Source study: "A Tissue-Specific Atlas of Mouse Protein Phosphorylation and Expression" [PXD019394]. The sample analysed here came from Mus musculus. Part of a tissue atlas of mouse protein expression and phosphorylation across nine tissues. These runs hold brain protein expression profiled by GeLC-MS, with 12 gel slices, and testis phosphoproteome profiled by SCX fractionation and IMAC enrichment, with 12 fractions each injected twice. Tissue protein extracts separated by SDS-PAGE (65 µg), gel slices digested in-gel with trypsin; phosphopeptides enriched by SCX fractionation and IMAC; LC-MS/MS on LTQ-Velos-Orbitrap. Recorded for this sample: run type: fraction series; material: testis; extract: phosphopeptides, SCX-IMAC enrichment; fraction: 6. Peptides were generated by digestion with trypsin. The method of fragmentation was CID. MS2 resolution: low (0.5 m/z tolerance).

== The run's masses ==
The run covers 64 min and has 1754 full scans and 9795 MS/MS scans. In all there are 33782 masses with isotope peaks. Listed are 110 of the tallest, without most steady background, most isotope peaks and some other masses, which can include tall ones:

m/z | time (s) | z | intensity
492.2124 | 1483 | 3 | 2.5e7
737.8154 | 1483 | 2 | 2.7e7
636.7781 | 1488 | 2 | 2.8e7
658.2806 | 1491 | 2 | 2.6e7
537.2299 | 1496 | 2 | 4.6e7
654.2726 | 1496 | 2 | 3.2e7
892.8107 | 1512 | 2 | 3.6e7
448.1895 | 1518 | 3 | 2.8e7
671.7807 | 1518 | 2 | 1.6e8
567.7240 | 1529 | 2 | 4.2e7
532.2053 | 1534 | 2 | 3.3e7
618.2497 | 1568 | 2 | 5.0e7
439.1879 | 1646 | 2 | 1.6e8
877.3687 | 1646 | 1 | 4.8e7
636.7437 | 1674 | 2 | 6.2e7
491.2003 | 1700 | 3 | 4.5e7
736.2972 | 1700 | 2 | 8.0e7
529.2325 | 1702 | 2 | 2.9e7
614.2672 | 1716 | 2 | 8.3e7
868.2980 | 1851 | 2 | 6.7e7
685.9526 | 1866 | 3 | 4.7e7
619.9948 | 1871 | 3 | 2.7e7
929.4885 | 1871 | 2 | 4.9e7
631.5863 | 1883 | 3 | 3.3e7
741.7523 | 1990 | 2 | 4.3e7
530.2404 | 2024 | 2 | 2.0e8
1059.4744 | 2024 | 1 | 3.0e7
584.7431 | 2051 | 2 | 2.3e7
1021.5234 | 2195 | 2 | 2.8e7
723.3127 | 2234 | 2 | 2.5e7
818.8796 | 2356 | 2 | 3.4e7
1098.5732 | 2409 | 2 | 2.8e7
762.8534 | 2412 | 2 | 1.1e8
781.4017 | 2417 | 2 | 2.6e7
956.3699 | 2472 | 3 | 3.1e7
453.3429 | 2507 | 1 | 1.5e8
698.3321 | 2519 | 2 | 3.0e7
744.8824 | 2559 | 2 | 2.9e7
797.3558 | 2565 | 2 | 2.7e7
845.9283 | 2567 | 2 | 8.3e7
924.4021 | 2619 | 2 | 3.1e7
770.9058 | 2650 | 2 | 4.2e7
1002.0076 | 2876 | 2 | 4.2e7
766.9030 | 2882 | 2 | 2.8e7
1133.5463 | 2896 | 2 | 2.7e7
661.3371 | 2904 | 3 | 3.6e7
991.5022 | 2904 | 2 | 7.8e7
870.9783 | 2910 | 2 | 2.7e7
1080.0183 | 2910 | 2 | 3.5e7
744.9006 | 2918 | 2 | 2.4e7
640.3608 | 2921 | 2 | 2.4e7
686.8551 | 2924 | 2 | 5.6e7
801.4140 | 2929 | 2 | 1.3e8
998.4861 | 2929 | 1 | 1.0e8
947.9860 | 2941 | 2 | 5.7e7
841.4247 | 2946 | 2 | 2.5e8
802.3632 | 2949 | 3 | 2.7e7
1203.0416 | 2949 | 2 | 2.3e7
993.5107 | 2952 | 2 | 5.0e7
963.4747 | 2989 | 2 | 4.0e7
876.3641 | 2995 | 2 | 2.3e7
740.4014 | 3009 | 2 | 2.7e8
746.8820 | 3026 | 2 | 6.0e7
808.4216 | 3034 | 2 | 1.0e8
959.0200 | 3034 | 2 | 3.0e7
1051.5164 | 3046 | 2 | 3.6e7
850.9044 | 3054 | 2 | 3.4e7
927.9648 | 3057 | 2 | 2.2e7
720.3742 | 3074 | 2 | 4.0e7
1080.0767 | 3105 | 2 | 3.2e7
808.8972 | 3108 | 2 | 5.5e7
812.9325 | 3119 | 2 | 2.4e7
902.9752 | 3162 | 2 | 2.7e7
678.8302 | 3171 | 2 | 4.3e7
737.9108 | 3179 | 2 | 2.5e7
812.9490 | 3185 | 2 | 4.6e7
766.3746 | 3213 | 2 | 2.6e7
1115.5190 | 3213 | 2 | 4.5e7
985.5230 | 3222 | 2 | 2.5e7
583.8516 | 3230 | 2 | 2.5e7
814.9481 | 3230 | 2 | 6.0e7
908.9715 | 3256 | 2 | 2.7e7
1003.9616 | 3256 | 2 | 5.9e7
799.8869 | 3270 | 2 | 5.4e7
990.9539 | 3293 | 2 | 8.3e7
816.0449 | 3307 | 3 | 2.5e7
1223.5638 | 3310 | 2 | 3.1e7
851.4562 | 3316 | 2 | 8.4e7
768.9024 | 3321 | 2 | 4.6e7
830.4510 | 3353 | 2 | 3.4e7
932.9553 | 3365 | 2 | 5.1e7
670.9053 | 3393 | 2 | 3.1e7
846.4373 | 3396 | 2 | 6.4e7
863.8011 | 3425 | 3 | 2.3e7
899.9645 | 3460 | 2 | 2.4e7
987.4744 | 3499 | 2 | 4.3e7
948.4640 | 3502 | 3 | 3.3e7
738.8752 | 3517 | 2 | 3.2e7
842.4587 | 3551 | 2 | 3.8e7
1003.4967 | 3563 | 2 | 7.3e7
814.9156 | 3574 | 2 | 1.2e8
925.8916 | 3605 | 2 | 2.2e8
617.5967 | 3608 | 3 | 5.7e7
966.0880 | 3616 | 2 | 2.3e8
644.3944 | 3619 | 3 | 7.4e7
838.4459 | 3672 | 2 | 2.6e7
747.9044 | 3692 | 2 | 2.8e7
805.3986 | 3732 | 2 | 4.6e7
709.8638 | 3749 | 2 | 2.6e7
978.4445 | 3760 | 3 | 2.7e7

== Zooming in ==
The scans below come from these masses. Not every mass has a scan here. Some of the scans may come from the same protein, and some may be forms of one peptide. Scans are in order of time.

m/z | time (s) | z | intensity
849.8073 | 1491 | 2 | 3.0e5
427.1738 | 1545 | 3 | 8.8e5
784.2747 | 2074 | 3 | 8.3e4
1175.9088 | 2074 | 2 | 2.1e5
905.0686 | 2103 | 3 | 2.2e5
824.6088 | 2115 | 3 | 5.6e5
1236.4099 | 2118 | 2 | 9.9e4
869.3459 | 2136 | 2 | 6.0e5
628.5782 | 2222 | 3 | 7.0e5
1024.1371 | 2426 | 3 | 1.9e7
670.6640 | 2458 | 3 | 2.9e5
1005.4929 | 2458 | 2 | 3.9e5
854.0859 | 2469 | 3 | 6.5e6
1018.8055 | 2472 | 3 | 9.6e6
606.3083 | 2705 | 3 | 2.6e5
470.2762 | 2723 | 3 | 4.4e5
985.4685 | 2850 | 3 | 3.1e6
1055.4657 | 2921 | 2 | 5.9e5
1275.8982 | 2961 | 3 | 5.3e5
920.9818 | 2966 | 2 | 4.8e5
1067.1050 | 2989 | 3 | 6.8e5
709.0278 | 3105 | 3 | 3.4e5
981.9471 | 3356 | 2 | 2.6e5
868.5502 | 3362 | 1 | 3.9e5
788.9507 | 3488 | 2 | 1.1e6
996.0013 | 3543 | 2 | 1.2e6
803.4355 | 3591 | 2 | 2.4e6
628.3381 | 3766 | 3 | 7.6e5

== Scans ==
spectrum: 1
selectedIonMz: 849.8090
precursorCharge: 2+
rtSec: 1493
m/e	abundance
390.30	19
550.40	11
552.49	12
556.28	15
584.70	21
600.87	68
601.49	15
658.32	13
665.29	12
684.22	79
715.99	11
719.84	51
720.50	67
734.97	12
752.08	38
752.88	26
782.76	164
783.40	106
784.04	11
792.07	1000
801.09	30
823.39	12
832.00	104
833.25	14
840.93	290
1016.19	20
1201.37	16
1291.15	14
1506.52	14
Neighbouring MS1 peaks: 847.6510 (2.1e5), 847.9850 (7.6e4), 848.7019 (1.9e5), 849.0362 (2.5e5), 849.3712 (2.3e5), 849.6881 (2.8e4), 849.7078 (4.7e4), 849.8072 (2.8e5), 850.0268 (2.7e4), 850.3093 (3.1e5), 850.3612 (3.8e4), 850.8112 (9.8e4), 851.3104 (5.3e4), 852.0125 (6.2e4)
Best match: EMAS[+79.9663]PSS[+79.9663]ESNESKR (low); EMAS[+79.9663]PS[+79.9663]SESNESKR (very low); EMAS[+79.9663]PSSES[+79.9663]NESKR (very low)
The doubt is over which residue is modified.
Protein: SEC23-interacting protein (Sec23ip, Q6NZC7)
Ion assignments (top candidate): 390.30 y3 +SKR, 720.50 y6 +SNE, 600.87 y10^2+, 684.22 y11^2+ +S[+79.9663], 719.84 y12^2+ +A, 665.29 b6-H2O, 752.08 b7-H3PO4, 832.00 b7-H2O, 1506.52 b13-H2O, 840.93 p-H2O^2+

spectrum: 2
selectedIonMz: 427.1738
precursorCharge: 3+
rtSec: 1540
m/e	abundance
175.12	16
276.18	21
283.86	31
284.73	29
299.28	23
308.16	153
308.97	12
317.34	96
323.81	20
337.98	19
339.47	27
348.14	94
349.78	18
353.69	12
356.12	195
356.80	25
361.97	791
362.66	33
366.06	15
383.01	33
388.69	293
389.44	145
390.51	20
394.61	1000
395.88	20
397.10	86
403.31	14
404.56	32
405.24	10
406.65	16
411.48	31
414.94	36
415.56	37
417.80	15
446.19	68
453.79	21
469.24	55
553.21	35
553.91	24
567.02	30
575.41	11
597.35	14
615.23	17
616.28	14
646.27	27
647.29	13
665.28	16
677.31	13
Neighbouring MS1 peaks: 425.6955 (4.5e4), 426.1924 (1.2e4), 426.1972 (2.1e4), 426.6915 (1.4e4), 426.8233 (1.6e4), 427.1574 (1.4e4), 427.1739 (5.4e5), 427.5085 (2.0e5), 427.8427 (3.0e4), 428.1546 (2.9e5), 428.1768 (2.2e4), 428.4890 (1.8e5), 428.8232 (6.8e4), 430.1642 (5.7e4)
Best match: no confident match

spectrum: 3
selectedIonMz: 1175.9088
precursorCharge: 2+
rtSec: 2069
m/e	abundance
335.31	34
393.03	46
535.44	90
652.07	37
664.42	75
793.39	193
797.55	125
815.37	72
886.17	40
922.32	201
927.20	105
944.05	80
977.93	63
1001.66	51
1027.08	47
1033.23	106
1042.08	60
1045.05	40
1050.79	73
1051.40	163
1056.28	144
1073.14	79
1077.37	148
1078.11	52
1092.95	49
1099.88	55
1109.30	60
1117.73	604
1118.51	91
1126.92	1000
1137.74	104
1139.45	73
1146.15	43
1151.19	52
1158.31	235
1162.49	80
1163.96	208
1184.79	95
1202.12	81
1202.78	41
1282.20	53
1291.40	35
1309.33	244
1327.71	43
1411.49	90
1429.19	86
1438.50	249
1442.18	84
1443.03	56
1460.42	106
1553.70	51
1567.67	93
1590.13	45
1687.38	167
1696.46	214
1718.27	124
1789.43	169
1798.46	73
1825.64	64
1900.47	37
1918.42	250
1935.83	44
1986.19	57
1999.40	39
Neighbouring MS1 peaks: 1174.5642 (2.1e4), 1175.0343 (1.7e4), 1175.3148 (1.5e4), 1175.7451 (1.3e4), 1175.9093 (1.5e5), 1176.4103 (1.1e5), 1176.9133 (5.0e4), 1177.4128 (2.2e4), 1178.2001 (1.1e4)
Best match: S[+79.9663]DNEEEEEEEEEEEAESTK (very high)
Protein: Ceramide synthase 3 (Cers3, Q1A3B0)
Ion assignments: 335.31 y3 +STK, 535.44 y5 +AE, 664.42 y6 +E, 793.39 y7 +E, 922.32 y8 +E, 1051.40 y9 +E, 1309.33 y11 +EE, 1438.50 y12 +E, 1567.67 y13 +E, 1696.46 y14 +E, 1825.64 y15 +E, 977.93 y16^2+ +E, 1042.08 b8, 1429.19 b11 +EEE, 1687.38 b13 +EE, 1033.23 y9-H2O, 1162.49 y10-H2O, 1291.40 y11-H2O, 815.37 b7-H3PO4, 944.05 b8-H3PO4, 1073.14 b9-H3PO4, 1202.12 b10-H3PO4, 1282.20 b10-H2O, 1411.49 b11-H2O, 1460.42 b12-H3PO4, 1718.27 b14-H3PO4, 1798.46 b14-H2O, 1789.43 b15-H3PO4, 1918.42 b16-H3PO4, 1999.40 b16-NH3, 1126.92 p-H3PO4^2+

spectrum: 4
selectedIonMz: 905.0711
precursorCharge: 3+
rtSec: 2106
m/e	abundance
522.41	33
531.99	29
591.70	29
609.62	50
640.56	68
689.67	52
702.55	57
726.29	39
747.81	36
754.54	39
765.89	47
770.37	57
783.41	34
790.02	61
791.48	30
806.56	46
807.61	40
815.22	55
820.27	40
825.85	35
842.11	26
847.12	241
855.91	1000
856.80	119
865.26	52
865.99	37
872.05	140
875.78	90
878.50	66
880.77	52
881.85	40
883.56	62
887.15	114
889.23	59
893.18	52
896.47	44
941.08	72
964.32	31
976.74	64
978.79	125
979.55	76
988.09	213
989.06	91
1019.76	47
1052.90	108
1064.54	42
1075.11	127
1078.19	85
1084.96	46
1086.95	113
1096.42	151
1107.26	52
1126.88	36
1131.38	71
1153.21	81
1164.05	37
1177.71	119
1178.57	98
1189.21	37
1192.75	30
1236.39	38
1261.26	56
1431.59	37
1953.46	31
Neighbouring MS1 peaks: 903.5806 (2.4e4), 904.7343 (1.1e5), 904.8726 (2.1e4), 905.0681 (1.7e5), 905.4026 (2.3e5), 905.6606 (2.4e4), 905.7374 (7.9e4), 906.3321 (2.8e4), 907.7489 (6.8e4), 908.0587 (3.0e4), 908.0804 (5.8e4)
Best match: SYSALSEPEPQSSASQ[+0.9840]SSGASEADSPR (moderate); SYSALSEPEPQ[+0.9840]SSASQSSGASEADSPR (very low); SYSALSEPEPQSSASQSSGASEADSPR via the M+1 peak (very low)
Protein: Mediator of DNA damage checkpoint protein 1 (Mdc1, Q5PSV9)
Ion assignments (top candidate): 889.23 y9, 640.56 y13^2+, 875.78 y18^2+, 1052.90 y21^2+ +EPE, 1096.42 y22^2+ +S, 1153.21 y23^2+ +L, 522.41 b5, 964.32 b9, 825.85 b16^2+, 1084.96 b22^2+, 1177.71 b24^2+ +AD

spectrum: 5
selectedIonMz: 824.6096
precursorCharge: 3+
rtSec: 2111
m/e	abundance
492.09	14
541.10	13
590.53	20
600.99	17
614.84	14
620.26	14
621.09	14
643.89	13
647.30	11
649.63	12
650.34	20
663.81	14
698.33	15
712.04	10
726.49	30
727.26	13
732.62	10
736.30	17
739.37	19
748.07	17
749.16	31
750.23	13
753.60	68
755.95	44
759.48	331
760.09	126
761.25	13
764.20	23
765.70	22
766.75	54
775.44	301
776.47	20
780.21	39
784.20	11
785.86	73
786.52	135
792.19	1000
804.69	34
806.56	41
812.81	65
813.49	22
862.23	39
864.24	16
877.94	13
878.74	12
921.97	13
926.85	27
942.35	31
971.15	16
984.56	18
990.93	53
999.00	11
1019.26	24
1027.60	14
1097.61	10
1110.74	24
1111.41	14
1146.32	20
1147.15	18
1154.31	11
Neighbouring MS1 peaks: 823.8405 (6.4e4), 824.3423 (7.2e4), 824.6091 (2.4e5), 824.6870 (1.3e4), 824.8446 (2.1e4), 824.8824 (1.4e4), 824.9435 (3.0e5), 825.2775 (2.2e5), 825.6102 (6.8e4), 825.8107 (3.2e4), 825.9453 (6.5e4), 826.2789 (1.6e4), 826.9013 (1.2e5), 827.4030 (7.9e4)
Best match: [+42.0106]-MHGHGGYDS[+79.9663]DFS[+79.9663]DDEQGGGSSK (high); [+42.0106]-MHGHGGY[+79.9663]DSDFS[+79.9663]DDEQGGGSSK (very low)
The doubt is over which residue is modified.
Protein: Protein FRA10AC1 homolog (Fra10ac1, Q8BP78)
Ion assignments (top candidate): 749.16 y8, 1146.32 y11 +S[+79.9663]DD, 804.69 b13^2+, 862.23 b14^2+ +D, 926.85 b15^2+ +E, 990.93 b16^2+ +Q, 1019.26 b17^2+ +G, 764.20 b7-H2O, 755.95 b13-H3PO4^2+, 813.49 b14-H3PO4^2+, 792.19 p-H3PO4^3+, 750.23 y8 iso1, 1147.15 y11 iso1

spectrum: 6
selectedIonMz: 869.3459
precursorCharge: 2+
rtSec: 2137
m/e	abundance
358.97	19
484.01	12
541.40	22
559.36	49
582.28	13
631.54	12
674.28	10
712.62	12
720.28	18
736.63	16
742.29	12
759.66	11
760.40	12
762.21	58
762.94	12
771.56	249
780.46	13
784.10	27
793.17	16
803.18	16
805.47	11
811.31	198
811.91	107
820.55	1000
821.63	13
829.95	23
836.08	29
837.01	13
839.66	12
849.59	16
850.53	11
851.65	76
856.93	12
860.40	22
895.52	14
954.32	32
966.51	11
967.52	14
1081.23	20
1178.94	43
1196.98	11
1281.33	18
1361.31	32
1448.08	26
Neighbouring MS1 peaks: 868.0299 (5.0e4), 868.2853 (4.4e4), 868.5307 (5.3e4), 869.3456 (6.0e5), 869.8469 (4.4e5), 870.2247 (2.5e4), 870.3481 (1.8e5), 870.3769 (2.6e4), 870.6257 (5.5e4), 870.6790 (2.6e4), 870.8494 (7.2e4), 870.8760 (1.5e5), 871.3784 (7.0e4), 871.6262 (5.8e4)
Best match: S[+79.9663]NRGSSDS[+79.9663]LDSLSPR (low); SNRGS[+79.9663]SDS[+79.9663]LDSLSPR (very low)
The doubt is over which residue is modified.
Protein: Neurabin-1 (Ppp1r9a, H3BJD6)
Ion assignments (top candidate): 559.36 y5, 954.32 y8 +S[+79.9663]LD, 784.10 b7, 484.01 b5-H3PO4, 1081.23 b10-H3PO4, 1281.33 b12-H3PO4, 1361.31 b12-H2O, 820.55 p-H3PO4^2+, 860.40 p-H2O^2+

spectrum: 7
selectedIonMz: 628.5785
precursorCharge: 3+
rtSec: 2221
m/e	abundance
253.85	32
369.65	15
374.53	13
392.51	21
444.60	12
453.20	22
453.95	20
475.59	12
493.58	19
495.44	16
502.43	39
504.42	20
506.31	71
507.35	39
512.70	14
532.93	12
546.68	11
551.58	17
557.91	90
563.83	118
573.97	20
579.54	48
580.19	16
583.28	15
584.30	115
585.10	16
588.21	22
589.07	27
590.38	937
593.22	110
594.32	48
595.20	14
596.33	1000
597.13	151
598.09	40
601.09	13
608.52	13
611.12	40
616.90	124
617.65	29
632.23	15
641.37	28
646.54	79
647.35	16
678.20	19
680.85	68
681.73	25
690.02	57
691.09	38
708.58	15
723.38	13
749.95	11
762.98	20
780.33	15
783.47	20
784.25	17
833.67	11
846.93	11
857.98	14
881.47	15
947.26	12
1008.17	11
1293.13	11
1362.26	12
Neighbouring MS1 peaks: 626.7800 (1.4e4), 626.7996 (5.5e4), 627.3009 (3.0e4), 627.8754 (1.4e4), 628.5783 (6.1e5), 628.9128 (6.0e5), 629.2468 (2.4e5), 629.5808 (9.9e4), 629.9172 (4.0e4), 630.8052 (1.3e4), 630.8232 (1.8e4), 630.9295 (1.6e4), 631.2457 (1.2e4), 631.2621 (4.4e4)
Best match: THSTSSS[+79.9663]IGS[+79.9663]GESPFSR (very low); THS[+79.9663]TSSSIGS[+79.9663]GESPFSR (very low); THSTSS[+79.9663]SIGS[+79.9663]GESPFSR (very low); T[+79.9663]HSTSSSIGS[+79.9663]GESPFSR (very low)
The doubt is over which residue is modified.
Protein: Protein NDRG3 (Ndrg3, Q9QYF9), if the peptide is right
Ion assignments (top candidate): 506.31 y4, 253.85 y4^2+, 593.22 y5 +S, 502.43 y9^2+, 646.54 b12^2+, 453.20 y9-H3PO4^2+, 584.30 b6-NH3, 392.51 b8-H3PO4^2+, 596.33 p-H3PO4^3+, 585.10 b6-NH3 iso1, 594.32 y5 iso1

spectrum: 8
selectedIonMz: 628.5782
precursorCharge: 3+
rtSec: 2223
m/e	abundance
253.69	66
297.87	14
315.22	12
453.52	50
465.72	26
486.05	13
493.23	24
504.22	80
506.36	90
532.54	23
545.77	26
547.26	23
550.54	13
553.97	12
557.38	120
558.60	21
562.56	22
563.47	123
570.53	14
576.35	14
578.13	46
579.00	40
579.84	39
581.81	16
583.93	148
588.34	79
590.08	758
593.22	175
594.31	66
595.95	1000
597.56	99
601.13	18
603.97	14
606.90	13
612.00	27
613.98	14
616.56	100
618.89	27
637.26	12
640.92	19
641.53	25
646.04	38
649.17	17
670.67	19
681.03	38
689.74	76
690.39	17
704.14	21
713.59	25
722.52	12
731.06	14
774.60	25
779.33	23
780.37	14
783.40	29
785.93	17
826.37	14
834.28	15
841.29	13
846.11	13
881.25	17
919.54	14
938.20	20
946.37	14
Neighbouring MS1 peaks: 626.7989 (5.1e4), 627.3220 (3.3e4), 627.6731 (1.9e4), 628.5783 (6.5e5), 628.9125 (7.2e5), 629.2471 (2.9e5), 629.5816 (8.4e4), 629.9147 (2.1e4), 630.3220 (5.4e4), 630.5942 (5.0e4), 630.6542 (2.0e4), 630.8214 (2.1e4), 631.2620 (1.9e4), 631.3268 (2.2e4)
Best match: THSTSSS[+79.9663]IGS[+79.9663]GESPFSR (low); THSTSS[+79.9663]SIGS[+79.9663]GESPFSR (very low); THSTS[+79.9663]SSIGS[+79.9663]GESPFSR (very low); THS[+79.9663]TSSSIGS[+79.9663]GESPFSR (very low)
The doubt is over which residue is modified.
Protein: Protein NDRG3 (Ndrg3, Q9QYF9)
Ion assignments (top candidate): 506.36 y4, 253.69 y4^2+, 593.22 y5 +S, 779.33 y7 +GE, 774.60 y15-H3PO4^2+, 783.40 b8-H3PO4, 504.22 b10-H3PO4^2+, 597.56 b12-H3PO4^2+, 595.95 p-H3PO4^3+, 594.31 y5 iso1, 780.37 y7 iso1

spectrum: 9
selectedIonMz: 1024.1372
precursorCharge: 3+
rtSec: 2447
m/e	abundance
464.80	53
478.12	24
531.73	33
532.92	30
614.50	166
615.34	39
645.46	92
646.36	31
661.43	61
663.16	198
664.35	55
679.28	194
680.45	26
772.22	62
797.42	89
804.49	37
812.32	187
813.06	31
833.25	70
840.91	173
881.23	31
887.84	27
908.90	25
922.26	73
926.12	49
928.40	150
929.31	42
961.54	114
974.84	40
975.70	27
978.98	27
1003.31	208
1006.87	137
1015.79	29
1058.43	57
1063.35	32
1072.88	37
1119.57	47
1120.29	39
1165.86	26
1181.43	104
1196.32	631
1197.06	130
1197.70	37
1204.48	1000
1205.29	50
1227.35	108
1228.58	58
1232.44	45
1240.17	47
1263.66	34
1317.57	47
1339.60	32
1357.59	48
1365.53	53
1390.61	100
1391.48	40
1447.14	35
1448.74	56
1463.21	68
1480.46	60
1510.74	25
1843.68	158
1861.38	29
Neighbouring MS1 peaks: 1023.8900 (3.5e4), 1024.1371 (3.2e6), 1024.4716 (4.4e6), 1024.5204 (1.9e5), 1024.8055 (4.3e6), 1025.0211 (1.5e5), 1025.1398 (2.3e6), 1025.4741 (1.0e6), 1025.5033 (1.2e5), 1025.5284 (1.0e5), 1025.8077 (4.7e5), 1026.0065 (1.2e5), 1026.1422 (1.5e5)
Best match: GLP[+15.9949]GPPGAP[+15.9949]GPQGFQGPP[+15.9949]GEP[+15.9949]GEP[+15.9949]GGSGPMGPR (very low); GLP[+15.9949]GPPGAP[+15.9949]GPQGFQGP[+15.9949]PGEP[+15.9949]GEP[+15.9949]GGSGPMGPR (very low)
The doubt is over which residue is modified.
Protein: Collagen alpha-1(I) chain (Col1a1, P11087), if the peptide is right
Ion assignments (top candidate): 928.40 y10, 1227.35 y13 +P[+15.9949]GE, 614.50 y13^2+, 679.28 y14^2+ +E, 812.32 y17^2+ +PP[+15.9949]G, 840.91 y18^2+ +G, 1006.87 y21^2+ +GFQ, 1204.48 y25^2+, 1240.17 y26^2+ +A, 1365.53 y29^2+ +PPG, 663.16 b8, 833.25 b10 +P[+15.9949]G, 1058.43 b12 +PQ, 1390.61 b15 +GFQ, 1843.68 b20, 922.26 b20^2+, 1448.74 b32^2+, 664.35 b8 iso1, 929.31 y10 iso1, 1391.48 b15 iso1

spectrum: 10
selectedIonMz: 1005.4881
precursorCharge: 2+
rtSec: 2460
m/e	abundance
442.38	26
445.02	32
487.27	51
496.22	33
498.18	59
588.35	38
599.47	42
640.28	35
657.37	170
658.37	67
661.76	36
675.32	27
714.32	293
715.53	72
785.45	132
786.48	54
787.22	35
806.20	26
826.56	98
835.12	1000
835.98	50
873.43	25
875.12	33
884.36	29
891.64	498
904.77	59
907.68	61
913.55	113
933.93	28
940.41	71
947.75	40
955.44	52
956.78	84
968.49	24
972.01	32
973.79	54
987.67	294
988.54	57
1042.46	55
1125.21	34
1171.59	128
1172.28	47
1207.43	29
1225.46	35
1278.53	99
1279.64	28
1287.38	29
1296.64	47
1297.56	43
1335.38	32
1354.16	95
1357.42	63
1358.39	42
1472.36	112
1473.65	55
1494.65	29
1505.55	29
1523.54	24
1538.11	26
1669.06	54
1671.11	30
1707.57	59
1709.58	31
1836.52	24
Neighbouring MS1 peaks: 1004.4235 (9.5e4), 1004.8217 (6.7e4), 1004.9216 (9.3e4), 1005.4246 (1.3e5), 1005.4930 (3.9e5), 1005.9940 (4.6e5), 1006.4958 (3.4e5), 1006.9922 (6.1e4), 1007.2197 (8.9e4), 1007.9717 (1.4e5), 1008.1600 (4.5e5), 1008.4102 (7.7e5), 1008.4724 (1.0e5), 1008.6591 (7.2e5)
Best match: EVLPVDADEEQAGPSGLQR (very high)
Protein: F-box only protein 38 (Fbxo38, Q8BMI0)
Ion assignments: 657.37 y6, 714.32 y7 +G, 785.45 y8 +A, 913.55 y9 +Q, 1042.46 y10 +E, 1171.59 y11 +E, 1472.36 y14 +DAD, 835.12 y16^2+ +PV, 891.64 y17^2+ +L, 968.49 b9, 1225.46 b11 +EQ, 1296.64 b12 +A, 1707.57 b17, 640.28 y6-NH3, 1207.43 b11-H2O, 1278.53 b12-H2O, 940.41 a9, 658.37 y6 iso1, 1297.56 b12 iso1

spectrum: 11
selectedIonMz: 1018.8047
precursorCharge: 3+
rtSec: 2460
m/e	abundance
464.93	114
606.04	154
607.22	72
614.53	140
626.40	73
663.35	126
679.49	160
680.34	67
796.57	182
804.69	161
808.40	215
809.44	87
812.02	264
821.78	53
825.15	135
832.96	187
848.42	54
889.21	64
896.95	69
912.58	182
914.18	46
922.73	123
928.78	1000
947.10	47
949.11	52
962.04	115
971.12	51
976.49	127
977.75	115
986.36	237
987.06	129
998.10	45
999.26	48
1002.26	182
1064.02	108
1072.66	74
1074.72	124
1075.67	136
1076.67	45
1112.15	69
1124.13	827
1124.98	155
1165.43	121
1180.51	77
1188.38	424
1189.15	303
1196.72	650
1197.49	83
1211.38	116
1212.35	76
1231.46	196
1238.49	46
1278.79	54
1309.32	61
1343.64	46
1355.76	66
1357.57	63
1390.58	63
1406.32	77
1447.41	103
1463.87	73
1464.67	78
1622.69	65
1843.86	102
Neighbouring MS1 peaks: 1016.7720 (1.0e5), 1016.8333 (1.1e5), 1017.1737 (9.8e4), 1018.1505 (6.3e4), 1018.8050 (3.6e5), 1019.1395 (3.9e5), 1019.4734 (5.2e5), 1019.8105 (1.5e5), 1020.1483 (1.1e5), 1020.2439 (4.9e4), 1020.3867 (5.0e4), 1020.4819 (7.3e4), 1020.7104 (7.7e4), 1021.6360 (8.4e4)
Best match: GLP[+15.9949]GPP[+15.9949]GAP[+15.9949]GPQGFQGPPGEPGEP[+15.9949]GGSGPMGPR (very low)
Protein: Collagen alpha-1(I) chain (Col1a1, P11087), if the peptide is right
Ion assignments: 614.53 y6, 928.78 y10, 464.93 y10^2+, 796.57 y17^2+, 825.15 y18^2+ +G, 889.21 y19^2+ +Q, 1188.38 y25^2+, 1309.32 y28^2+ +P[+15.9949]GA, 679.49 b8, 1074.72 b12, 1278.79 b14 +GF, 1463.87 b16 +QG, 1843.86 b20, 922.73 b20^2+, 971.12 b21^2+ +P, 1064.02 b23^2+ +GE, 680.34 b8 iso1

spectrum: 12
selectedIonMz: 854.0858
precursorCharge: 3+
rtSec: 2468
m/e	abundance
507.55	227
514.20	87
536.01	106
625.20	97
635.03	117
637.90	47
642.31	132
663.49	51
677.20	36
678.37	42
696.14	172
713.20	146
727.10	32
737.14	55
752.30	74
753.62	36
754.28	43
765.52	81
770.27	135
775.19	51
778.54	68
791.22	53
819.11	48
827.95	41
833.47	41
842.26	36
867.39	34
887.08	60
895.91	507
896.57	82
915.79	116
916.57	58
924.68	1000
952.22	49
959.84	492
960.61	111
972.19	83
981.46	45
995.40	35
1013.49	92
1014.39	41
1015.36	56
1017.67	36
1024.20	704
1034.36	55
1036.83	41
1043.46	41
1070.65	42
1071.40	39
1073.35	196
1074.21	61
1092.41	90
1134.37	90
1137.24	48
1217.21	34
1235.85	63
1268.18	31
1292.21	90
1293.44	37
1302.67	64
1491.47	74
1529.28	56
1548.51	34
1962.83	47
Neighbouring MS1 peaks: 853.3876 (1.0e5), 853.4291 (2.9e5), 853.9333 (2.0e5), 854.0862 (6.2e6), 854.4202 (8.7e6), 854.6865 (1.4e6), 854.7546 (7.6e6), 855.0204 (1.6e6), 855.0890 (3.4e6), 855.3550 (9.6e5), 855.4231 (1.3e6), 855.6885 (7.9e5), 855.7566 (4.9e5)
Best match: GNDGAVGAAGPP[+15.9949]GPTGPTGPP[+15.9949]GFPGAVGAK (low); GNDGAVGAAGPP[+15.9949]GPTGPTGPPGFP[+15.9949]GAVGAK (very low)
The doubt is over which residue is modified.
Protein: Collagen alpha-1(I) chain (Col1a1, P11087), if the peptide is right
Ion assignments (top candidate): 1013.49 y11, 507.55 y11^2+, 1070.65 y12 +G, 536.01 y12^2+, 635.03 y14^2+ +PT, 663.49 y15^2+ +G, 895.91 y20^2+, 924.68 y21^2+ +G, 959.84 y22^2+ +A, 1024.20 y24^2+ +GA, 1073.35 y25^2+ +V, 514.20 b6, 642.31 b8 +GA, 713.20 b9 +A, 770.27 b10 +G, 867.39 b11 +P, 1134.37 b14 +P[+15.9949]GP, 981.46 b23^2+, 887.08 y20-H2O^2+, 625.20 b8-NH3, 696.14 b9-NH3, 752.30 b10-H2O, 637.90 b16-H2O^2+, 765.52 b19-H2O^2+, 915.79 y21-H2O^2+ or y21-NH3^2+, 1014.39 y11 iso1

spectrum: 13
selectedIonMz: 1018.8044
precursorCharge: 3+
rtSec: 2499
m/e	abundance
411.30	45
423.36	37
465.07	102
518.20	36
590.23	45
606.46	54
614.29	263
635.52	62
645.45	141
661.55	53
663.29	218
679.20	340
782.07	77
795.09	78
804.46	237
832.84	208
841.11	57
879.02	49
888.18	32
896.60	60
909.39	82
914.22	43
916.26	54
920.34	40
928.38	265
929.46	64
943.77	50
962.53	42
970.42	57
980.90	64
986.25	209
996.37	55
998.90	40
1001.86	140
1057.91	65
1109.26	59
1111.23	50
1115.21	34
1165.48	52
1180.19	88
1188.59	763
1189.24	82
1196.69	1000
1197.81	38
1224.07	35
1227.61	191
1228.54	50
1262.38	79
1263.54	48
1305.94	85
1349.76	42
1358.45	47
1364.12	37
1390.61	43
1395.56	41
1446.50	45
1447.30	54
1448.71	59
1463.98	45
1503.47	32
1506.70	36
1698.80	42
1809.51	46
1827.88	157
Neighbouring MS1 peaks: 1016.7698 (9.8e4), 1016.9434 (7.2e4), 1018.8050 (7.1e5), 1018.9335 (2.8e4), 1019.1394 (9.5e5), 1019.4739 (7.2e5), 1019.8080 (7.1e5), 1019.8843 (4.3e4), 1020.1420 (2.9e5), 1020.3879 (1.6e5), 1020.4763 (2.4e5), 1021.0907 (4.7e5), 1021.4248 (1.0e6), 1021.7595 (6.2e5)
Best match: GLP[+15.9949]GPP[+15.9949]GAPGPQGFQGPPGEP[+15.9949]GEP[+15.9949]GGSGPMGPR (very low); GLP[+15.9949]GPPGAP[+15.9949]GPQGFQGPPGEP[+15.9949]GEP[+15.9949]GGSGPMGPR (very low); GLPGPP[+15.9949]GAP[+15.9949]GPQGFQGPPGEP[+15.9949]GEP[+15.9949]GGSGPMGPR (very low)
The doubt is over which residue is modified.
Protein: Collagen alpha-1(I) chain (Col1a1, P11087), if the peptide is right
Ion assignments (top candidate): 614.29 y6, 928.38 y10, 465.07 y10^2+, 1227.61 y13 +P[+15.9949]GE, 804.46 y17^2+, 832.84 y18^2+ +G, 970.42 y20^2+ +FQ, 998.90 y21^2+ +G, 1188.59 y25^2+, 1224.07 y26^2+ +A, 679.20 b8, 1390.61 b15, 1698.80 b19, 1827.88 b20 +E, 1395.56 y15-H2O, 590.23 b7-H2O, 929.46 y10 iso1, 1228.54 y13 iso1

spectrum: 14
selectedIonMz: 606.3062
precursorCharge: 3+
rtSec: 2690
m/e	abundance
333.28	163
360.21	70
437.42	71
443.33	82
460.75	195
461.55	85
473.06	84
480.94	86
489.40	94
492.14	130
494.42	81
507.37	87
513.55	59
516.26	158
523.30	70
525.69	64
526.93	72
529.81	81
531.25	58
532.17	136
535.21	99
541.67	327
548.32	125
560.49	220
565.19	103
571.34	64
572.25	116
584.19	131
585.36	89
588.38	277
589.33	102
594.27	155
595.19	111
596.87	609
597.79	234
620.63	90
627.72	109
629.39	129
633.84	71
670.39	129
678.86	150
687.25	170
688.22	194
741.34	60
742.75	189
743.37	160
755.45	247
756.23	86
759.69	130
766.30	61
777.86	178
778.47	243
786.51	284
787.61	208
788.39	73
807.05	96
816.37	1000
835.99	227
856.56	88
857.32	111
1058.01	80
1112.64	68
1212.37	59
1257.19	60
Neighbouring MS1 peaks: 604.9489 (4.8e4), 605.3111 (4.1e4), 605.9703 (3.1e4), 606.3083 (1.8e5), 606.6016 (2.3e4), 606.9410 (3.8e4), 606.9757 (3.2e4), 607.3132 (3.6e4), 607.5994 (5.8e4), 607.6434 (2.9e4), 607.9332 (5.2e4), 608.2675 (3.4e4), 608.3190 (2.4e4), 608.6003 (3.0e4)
Best match: MIAEELVASGGAQVQDAK (very high)
Protein: Leucine-rich repeat and WD repeat-containing protein 1 (LRWD1, Q8BUI3)
Ion assignments: 333.28 y3 +DAK, 560.49 y5 +VQ, 688.22 y6 +Q, 816.37 y8 +GA, 437.42 y9^2+ +G, 480.94 y10^2+ +S, 516.26 y11^2+ +A, 786.51 b7, 857.32 b8 +A, 473.06 b9^2+ +S, 529.81 b11^2+ +GG, 629.39 b13^2+ +AQ, 678.86 b14^2+ +V, 835.99 b17^2+ +QDA, 443.33 y4-H2O, 741.34 y7-H2O, 1112.64 y12-H2O, 687.25 b6 or y14^2+

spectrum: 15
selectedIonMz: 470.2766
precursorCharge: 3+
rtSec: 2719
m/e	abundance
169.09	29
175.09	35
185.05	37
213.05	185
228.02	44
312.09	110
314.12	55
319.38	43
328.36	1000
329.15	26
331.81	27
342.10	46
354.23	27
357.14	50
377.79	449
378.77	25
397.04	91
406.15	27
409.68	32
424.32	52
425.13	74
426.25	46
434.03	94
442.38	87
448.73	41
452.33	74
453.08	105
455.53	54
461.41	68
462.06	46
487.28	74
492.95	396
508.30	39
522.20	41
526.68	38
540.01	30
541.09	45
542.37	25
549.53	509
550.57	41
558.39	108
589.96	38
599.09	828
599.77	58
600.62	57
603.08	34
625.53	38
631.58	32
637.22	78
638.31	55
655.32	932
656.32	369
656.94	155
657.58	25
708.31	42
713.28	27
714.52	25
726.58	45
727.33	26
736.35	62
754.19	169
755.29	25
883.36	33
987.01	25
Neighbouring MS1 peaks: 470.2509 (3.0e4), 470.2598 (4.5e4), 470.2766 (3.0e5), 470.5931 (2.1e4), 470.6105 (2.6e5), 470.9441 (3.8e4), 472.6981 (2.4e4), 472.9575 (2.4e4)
Best match: PDVLTEVPAALKR (very high)
Protein: General transcription factor IIE subunit 1 (Gtf2e1, Q9D0D5)
Ion assignments: 175.09 y1 +R, 487.28 y4 +ALK, 558.39 y5 +A, 655.32 y6 +P, 442.38 y8^2+ +EV, 492.95 y9^2+ +T, 549.53 y10^2+ +L, 599.09 y11^2+ +V, 213.05 b2 +PD, 312.09 b3 +V, 425.13 b4 +L, 754.19 b7 +TEV, 637.22 b6-H2O, 736.35 b7-H2O, 185.05 a2, 328.36 y6^2+ or b6^2+, 377.79 y7^2+ or b7^2+, 453.08 b9-H2O^2+ or b9-NH3^2+, 755.29 b7 iso1

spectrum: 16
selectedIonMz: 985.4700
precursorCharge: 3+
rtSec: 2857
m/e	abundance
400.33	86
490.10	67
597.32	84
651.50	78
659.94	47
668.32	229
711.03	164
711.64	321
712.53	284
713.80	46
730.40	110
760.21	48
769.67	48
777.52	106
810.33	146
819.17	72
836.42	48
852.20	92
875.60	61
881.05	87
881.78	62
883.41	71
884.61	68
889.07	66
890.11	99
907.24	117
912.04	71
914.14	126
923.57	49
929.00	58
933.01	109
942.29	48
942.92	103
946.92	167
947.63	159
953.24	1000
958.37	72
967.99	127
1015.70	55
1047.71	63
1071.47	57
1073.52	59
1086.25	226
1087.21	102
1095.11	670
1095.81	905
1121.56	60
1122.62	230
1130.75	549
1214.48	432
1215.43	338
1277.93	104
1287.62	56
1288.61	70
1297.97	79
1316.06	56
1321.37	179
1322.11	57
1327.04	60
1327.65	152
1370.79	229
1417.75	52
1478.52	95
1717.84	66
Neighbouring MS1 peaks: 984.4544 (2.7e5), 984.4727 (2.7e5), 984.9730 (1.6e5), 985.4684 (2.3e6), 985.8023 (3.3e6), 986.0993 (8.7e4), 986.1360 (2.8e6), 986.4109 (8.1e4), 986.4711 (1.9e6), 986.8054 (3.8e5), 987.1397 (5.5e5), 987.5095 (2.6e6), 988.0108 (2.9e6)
Best match: SQSGS[+79.9663]PAAPVEQVVIHTDTSGDPTLPQR (moderate); SQS[+79.9663]GSPAAPVEQVVIHTDTSGDPTLPQR (very low); S[+79.9663]QSGSPAAPVEQVVIHTDTSGDPTLPQR (very low)
The doubt is over which residue is modified.
Protein: Mediator of DNA damage checkpoint protein 1 (Mdc1, Q5PSV9)
Ion assignments (top candidate): 400.33 y3 +PQR, 711.64 y6 +PTL, 883.41 y8 +GD, 1071.47 y10 +TS, 1287.62 y12 +TD, 769.67 y14^2+ +IH, 819.17 y15^2+ +V, 1095.11 y20^2+, 730.40 y20^3+, 1130.75 y21^2+ +A, 1214.48 y23^2+ +PA, 914.14 y26^3+ +SGS[+79.9663], 1417.75 b14, 942.92 b18^2+, 1122.62 b22^2+, 1717.84 y16-H2O, 923.57 y17-H2O^2+, 1086.25 y20-H2O^2+, 1321.37 y26-H3PO4^2+, 668.32 b8-H3PO4, 836.42 b17-H3PO4^2+, 597.32 b7-H3PO4 or y5-NH3, 953.24 p-H3PO4^3+

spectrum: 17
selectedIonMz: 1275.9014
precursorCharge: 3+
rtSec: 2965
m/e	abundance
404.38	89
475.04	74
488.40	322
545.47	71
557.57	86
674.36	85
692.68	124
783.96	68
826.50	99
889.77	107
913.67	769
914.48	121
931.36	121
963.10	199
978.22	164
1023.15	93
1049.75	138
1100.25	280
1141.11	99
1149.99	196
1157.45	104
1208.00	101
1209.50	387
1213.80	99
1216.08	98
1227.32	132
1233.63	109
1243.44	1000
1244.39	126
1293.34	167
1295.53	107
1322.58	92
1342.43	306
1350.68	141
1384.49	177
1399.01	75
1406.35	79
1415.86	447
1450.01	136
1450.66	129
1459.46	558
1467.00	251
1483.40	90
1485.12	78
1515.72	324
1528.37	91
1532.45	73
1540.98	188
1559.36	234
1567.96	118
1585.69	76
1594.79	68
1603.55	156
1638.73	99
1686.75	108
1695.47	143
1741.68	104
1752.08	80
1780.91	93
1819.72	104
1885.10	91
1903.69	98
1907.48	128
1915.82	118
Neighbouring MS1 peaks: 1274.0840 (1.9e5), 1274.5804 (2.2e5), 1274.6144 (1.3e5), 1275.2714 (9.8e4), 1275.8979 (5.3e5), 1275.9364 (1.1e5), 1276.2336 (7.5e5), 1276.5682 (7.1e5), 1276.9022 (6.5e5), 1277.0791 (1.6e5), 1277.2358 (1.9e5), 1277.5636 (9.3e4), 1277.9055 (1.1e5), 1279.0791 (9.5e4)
Best match: YC[+57.0215]INSASLSFTPADSSEAEGSGIKESGS[+79.9663]PAAADRAEL (low); YC[+57.0215]INSASLSFTPADSSEAEGSGIKES[+79.9663]GSPAAADRAEL (very low); YC[+57.0215]INSASLSFTPADS[+79.9663]SEAEGSGIKESGSPAAADRAEL (very low); YC[+57.0215]INSASLSFTPADSS[+79.9663]EAEGSGIKESGSPAAADRAEL (very low)
The doubt is over which residue is modified.
Protein: Methionine-R-sulfoxide reductase B3, mitochondrial (Msrb3, Q8BU85)
Ion assignments (top candidate): 488.40 y4, 674.36 y6 +AD, 913.67 y9 +PAA, 826.50 y16^2+, 963.10 y19^2+ +EGS, 1149.99 y23^2+, 1208.00 y24^2+ +D, 1342.43 y27^2+ +TPA, 1415.86 y28^2+ +F, 1459.46 y29^2+ +S, 1515.72 y30^2+ +L, 1559.36 y31^2+ +S, 1638.73 y33^2+ +SA, 1695.47 y34^2+ +N, 1752.08 y35^2+ +I, 1540.98 b30^2+, 1141.11 y23-H2O^2+, 1467.00 y30-H3PO4^2+, 1585.69 y32-H2O^2+, 1293.34 y27-H3PO4^2+ or b25-NH3^2+, 1243.44 p-H3PO4^3+, 914.48 y9 iso1

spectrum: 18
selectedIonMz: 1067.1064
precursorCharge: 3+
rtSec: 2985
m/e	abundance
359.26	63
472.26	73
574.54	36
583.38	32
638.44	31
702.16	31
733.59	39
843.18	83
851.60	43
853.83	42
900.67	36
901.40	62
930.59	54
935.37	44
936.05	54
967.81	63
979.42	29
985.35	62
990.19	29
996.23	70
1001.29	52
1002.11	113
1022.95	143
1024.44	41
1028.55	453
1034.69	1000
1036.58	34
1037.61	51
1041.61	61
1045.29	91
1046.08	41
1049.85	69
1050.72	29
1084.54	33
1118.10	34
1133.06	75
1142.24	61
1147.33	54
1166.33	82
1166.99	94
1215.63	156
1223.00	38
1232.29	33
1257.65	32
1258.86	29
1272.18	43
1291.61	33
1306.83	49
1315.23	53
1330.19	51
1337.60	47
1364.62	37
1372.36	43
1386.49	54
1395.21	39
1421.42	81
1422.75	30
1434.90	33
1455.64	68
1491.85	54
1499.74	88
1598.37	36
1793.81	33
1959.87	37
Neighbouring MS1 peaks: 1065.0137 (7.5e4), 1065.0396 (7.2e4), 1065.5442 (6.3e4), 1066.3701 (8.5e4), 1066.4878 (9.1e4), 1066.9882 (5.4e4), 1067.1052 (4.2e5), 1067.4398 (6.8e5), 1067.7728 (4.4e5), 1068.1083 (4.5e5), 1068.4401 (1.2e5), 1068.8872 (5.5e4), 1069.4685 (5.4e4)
Best match: LSLNNDIFEADS[+79.9663]DS[+79.9663]DQQSDTKEDISPR (high); LSLNNDIFEADS[+79.9663]DSDQQS[+79.9663]DTKEDISPR (very low)
The doubt is over which residue is modified.
Protein: M-phase phosphoprotein 8 (Mphosph8, Q3TYA6)
Ion assignments (top candidate): 359.26 y3 +SPR, 472.26 y4 +I, 638.44 y11^2+, 843.18 y14^2+ +S[+79.9663]DQ, 1142.24 y19^2+, 1215.63 y20^2+ +F, 1272.18 y21^2+ +I, 1499.74 y25^2+, 1364.62 b23^2+, 1421.42 b24^2+ +I, 1257.65 y11-H2O, 935.37 y16-H3PO4^2+, 1166.33 y20-H3PO4^2+, 1223.00 y21-H3PO4^2+, 1337.60 y23-H3PO4^2+, 1372.36 b24-H3PO4^2+, 1455.64 b25-H2O^2+, 1028.55 y18-H3PO4^2+ or b9-H2O, 1034.69 p-H3PO4^3+

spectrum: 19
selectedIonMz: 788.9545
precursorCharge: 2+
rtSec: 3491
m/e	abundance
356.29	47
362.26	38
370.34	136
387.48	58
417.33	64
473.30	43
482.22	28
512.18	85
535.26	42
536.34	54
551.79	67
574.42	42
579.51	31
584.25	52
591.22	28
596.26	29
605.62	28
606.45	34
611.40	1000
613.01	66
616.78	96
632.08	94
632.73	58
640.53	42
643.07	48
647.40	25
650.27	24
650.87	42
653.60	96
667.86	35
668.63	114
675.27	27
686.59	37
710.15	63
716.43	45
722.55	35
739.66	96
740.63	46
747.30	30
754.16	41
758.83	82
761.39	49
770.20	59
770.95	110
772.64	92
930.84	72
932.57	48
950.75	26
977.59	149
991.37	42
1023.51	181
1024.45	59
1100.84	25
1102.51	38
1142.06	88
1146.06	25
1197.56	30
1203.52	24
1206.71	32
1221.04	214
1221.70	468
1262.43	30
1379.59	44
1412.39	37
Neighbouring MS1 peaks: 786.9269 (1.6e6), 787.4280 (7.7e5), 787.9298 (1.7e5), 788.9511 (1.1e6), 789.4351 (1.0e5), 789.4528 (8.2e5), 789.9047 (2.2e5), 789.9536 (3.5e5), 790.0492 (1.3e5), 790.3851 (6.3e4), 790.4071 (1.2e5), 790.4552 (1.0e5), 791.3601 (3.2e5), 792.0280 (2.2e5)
Best match: ELIPTPADLPILER (very high)
Protein: Multidrug and toxin extrusion protein 2 (Slc47a2, Q3V050)
Ion assignments: 417.33 y3 +LER, 1023.51 y9, 1221.70 y11 +PT, 611.40 y11^2+, 667.86 y12^2+ +I, 356.29 b3 +ELI, 536.34 b5-H2O, 932.57 b9-H2O, 512.18 y9^2+ or y4-H2O, 1024.45 y9 iso1

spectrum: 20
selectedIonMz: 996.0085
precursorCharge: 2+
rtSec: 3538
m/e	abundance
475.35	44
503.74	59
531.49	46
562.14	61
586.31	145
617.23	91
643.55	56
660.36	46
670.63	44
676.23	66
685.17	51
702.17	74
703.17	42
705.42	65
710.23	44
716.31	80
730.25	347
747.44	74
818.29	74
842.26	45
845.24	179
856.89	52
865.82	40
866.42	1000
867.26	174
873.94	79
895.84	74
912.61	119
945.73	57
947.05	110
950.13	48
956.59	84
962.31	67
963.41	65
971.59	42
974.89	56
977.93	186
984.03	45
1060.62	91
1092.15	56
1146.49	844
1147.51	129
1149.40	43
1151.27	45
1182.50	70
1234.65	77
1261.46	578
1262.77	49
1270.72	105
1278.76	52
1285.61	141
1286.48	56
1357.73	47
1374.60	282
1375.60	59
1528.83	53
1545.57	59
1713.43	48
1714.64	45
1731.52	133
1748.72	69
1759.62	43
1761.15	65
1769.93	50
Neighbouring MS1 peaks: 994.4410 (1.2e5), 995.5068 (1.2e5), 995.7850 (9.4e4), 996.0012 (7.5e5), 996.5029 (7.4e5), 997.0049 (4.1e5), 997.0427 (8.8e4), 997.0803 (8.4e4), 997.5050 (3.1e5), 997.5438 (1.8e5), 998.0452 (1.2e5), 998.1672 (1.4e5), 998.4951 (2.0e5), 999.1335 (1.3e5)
Best match: VC[+57.0215]PFLIDPSSQATEWLK (very high)
Protein: Cytoplasmic dynein 2 heavy chain 1 (Dync2h1, Q45VK7)
Ion assignments: 676.23 y5, 962.31 y8 +SQA, 1146.49 y10 +PS, 1261.46 y11 +D, 1374.60 y12 +I, 866.42 y15^2+ +PFL, 617.23 b5, 730.25 b6 +I, 845.24 b7 +D, 1545.57 b14, 1147.51 y10 iso1, 1375.60 y12 iso1

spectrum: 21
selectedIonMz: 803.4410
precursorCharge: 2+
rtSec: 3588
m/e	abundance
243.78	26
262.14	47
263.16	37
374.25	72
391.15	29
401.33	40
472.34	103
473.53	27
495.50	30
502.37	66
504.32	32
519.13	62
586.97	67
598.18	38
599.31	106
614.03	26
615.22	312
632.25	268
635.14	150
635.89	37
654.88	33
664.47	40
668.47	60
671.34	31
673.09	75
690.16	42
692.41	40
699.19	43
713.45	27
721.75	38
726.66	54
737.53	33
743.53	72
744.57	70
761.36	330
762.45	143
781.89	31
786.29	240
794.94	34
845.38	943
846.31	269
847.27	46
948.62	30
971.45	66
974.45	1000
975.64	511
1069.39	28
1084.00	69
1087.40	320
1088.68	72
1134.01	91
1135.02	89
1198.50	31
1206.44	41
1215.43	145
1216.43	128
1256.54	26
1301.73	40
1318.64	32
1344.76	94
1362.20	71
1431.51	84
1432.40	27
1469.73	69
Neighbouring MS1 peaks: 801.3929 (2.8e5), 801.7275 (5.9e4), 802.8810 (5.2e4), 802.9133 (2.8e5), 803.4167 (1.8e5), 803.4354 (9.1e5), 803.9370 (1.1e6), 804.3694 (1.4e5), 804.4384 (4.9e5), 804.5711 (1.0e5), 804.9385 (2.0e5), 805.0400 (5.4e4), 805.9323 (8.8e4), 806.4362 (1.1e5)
Best match: FNEQIEPIYALLR (very high)
Protein: General transcription factor IIE subunit 1 (Gtf2e1, Q9D0D5)
Ion assignments: 401.33 y3 +LLR, 472.34 y4 +A, 635.14 y5 +Y, 845.38 y7 +PI, 974.45 y8 +E, 1087.40 y9 +I, 1215.43 y10 +Q, 1344.76 y11 +E, 262.14 b2 +FN, 391.15 b3 +E, 519.13 b4 +Q, 632.25 b5 +I, 761.36 b6 +E, 971.45 b8 +PI, 1318.64 b11 +YAL, 1431.51 b12 +L, 1069.39 y9-H2O, 1198.50 y10-NH3, 599.31 y10-H2O^2+, 615.22 b5-NH3, 473.53 y4 iso1, 762.45 b6 iso1, 846.31 y7 iso1, 975.64 y8 iso1, 1216.43 y10 iso1, 1432.40 b12 iso1

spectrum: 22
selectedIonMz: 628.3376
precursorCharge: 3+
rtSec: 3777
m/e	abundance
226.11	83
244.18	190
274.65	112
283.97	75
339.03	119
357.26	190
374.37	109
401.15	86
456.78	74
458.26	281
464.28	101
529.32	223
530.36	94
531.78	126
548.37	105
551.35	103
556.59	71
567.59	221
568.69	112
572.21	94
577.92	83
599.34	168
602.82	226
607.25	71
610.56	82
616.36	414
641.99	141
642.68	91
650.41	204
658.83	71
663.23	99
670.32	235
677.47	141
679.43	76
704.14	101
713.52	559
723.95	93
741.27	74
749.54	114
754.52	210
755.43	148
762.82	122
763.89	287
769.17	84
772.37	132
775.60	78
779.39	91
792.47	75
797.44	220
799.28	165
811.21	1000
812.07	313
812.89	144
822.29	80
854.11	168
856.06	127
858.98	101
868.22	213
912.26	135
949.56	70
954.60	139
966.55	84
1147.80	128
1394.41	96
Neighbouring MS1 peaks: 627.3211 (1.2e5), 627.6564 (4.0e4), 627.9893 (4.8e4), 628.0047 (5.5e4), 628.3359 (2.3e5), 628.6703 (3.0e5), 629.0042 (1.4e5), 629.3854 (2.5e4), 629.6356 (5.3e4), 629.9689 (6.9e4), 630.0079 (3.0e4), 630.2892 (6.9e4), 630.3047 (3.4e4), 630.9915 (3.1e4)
Best match: WNAQVAEIAEELATLPK (very high)
Protein: Cytoplasmic dynein 2 heavy chain 1 (Dync2h1, Q45VK7)
Ion assignments: 244.18 y2 +PK, 357.26 y3 +L, 458.26 y4 +T, 529.32 y5 +A, 607.25 y11^2+, 599.34 b5, 670.32 b6 +A, 799.28 b7 +E, 456.78 b8^2+ +I, 556.59 b10^2+ +AE, 713.52 b13^2+ +ELA, 763.89 b14^2+ +T, 226.11 y2-H2O, 283.97 b2-NH3, 811.21 b15-H2O^2+, 530.36 y5 iso1

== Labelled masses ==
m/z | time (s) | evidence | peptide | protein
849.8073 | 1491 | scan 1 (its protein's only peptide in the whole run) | EMAS[+79.9663]PSS[+79.9663]ESNESKR (site uncertain) | Sec23ip (rests on one peptide)
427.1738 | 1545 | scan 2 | unlabelled | -
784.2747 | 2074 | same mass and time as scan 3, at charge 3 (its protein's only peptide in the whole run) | S[+79.9663]DNEEEEEEEEEEEAESTK | Cers3 (rests on one peptide)
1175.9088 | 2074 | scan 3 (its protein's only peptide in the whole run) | S[+79.9663]DNEEEEEEEEEEEAESTK | Cers3 (rests on one peptide)
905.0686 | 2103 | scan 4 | SYSALSEPEPQSSASQ[+0.9840]SSGASEADSPR (modification uncertain) | Mdc1
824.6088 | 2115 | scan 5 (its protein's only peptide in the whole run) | [+42.0106]-MHGHGGYDS[+79.9663]DFS[+79.9663]DDEQGGGSSK (site uncertain) | Fra10ac1 (rests on one peptide)
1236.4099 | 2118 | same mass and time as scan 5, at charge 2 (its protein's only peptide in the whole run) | [+42.0106]-MHGHGGYDS[+79.9663]DFS[+79.9663]DDEQGGGSSK (site uncertain) | Fra10ac1 (rests on one peptide)
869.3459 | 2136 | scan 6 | S[+79.9663]NRGSSDS[+79.9663]LDSLSPR (site uncertain) | Ppp1r9a
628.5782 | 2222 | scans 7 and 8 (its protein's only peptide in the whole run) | THSTSSS[+79.9663]IGS[+79.9663]GESPFSR (site uncertain) | Ndrg3 (rests on one peptide)
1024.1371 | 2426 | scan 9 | GLP[+15.9949]GPPGAP[+15.9949]GPQGFQGPP[+15.9949]GEP[+15.9949]GEP[+15.9949]GGSGPMGPR (only a guess) | Col1a1, if the peptide is right
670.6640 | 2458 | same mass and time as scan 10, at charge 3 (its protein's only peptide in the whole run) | EVLPVDADEEQAGPSGLQR | Fbxo38 (rests on one peptide)
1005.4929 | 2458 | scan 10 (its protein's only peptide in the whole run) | EVLPVDADEEQAGPSGLQR | Fbxo38 (rests on one peptide)
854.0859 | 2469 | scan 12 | GNDGAVGAAGPP[+15.9949]GPTGPTGPP[+15.9949]GFPGAVGAK (uncertain) | Col1a1, if the peptide is right
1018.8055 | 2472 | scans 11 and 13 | GLP[+15.9949]GPP[+15.9949]GAP[+15.9949]GPQGFQGPPGEPGEP[+15.9949]GGSGPMGPR (only a guess) | Col1a1, if the peptide is right
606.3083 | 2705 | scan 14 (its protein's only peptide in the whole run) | MIAEELVASGGAQVQDAK | LRWD1 (rests on one peptide)
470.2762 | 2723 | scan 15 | PDVLTEVPAALKR | Gtf2e1
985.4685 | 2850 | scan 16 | SQSGS[+79.9663]PAAPVEQVVIHTDTSGDPTLPQR (site uncertain) | Mdc1
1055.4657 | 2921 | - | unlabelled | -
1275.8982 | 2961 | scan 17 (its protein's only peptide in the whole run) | YC[+57.0215]INSASLSFTPADSSEAEGSGIKESGS[+79.9663]PAAADRAEL (site uncertain) | Msrb3 (rests on one peptide)
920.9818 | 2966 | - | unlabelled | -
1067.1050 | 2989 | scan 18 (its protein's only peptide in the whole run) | LSLNNDIFEADS[+79.9663]DS[+79.9663]DQQSDTKEDISPR (site uncertain) | Mphosph8 (rests on one peptide)
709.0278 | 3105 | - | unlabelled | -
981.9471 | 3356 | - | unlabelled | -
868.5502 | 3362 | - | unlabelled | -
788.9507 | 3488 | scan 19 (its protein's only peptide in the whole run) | ELIPTPADLPILER | Slc47a2 (rests on one peptide)
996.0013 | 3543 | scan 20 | VC[+57.0215]PFLIDPSSQATEWLK | Dync2h1
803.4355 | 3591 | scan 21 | FNEQIEPIYALLR | Gtf2e1
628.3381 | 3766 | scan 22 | WNAQVAEIAEELATLPK | Dync2h1

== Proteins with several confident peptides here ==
- Scans 4 and 16: 2 peptides of Mediator of DNA damage checkpoint protein 1 (Mdc1, Q5PSV9). These scans cover residues 591-618 and 1419-1445 of its 1707 residues.
- Scans 15 and 21: 2 peptides of General transcription factor IIE subunit 1 (Gtf2e1, Q9D0D5). These scans cover residues 4-16 and 180-192 of its 440 residues.
- Scans 20 and 22: 2 peptides of Cytoplasmic dynein 2 heavy chain 1 (Dync2h1, Q45VK7). These scans cover residues 3185-3201 and 3275-3291 of its 4306 residues.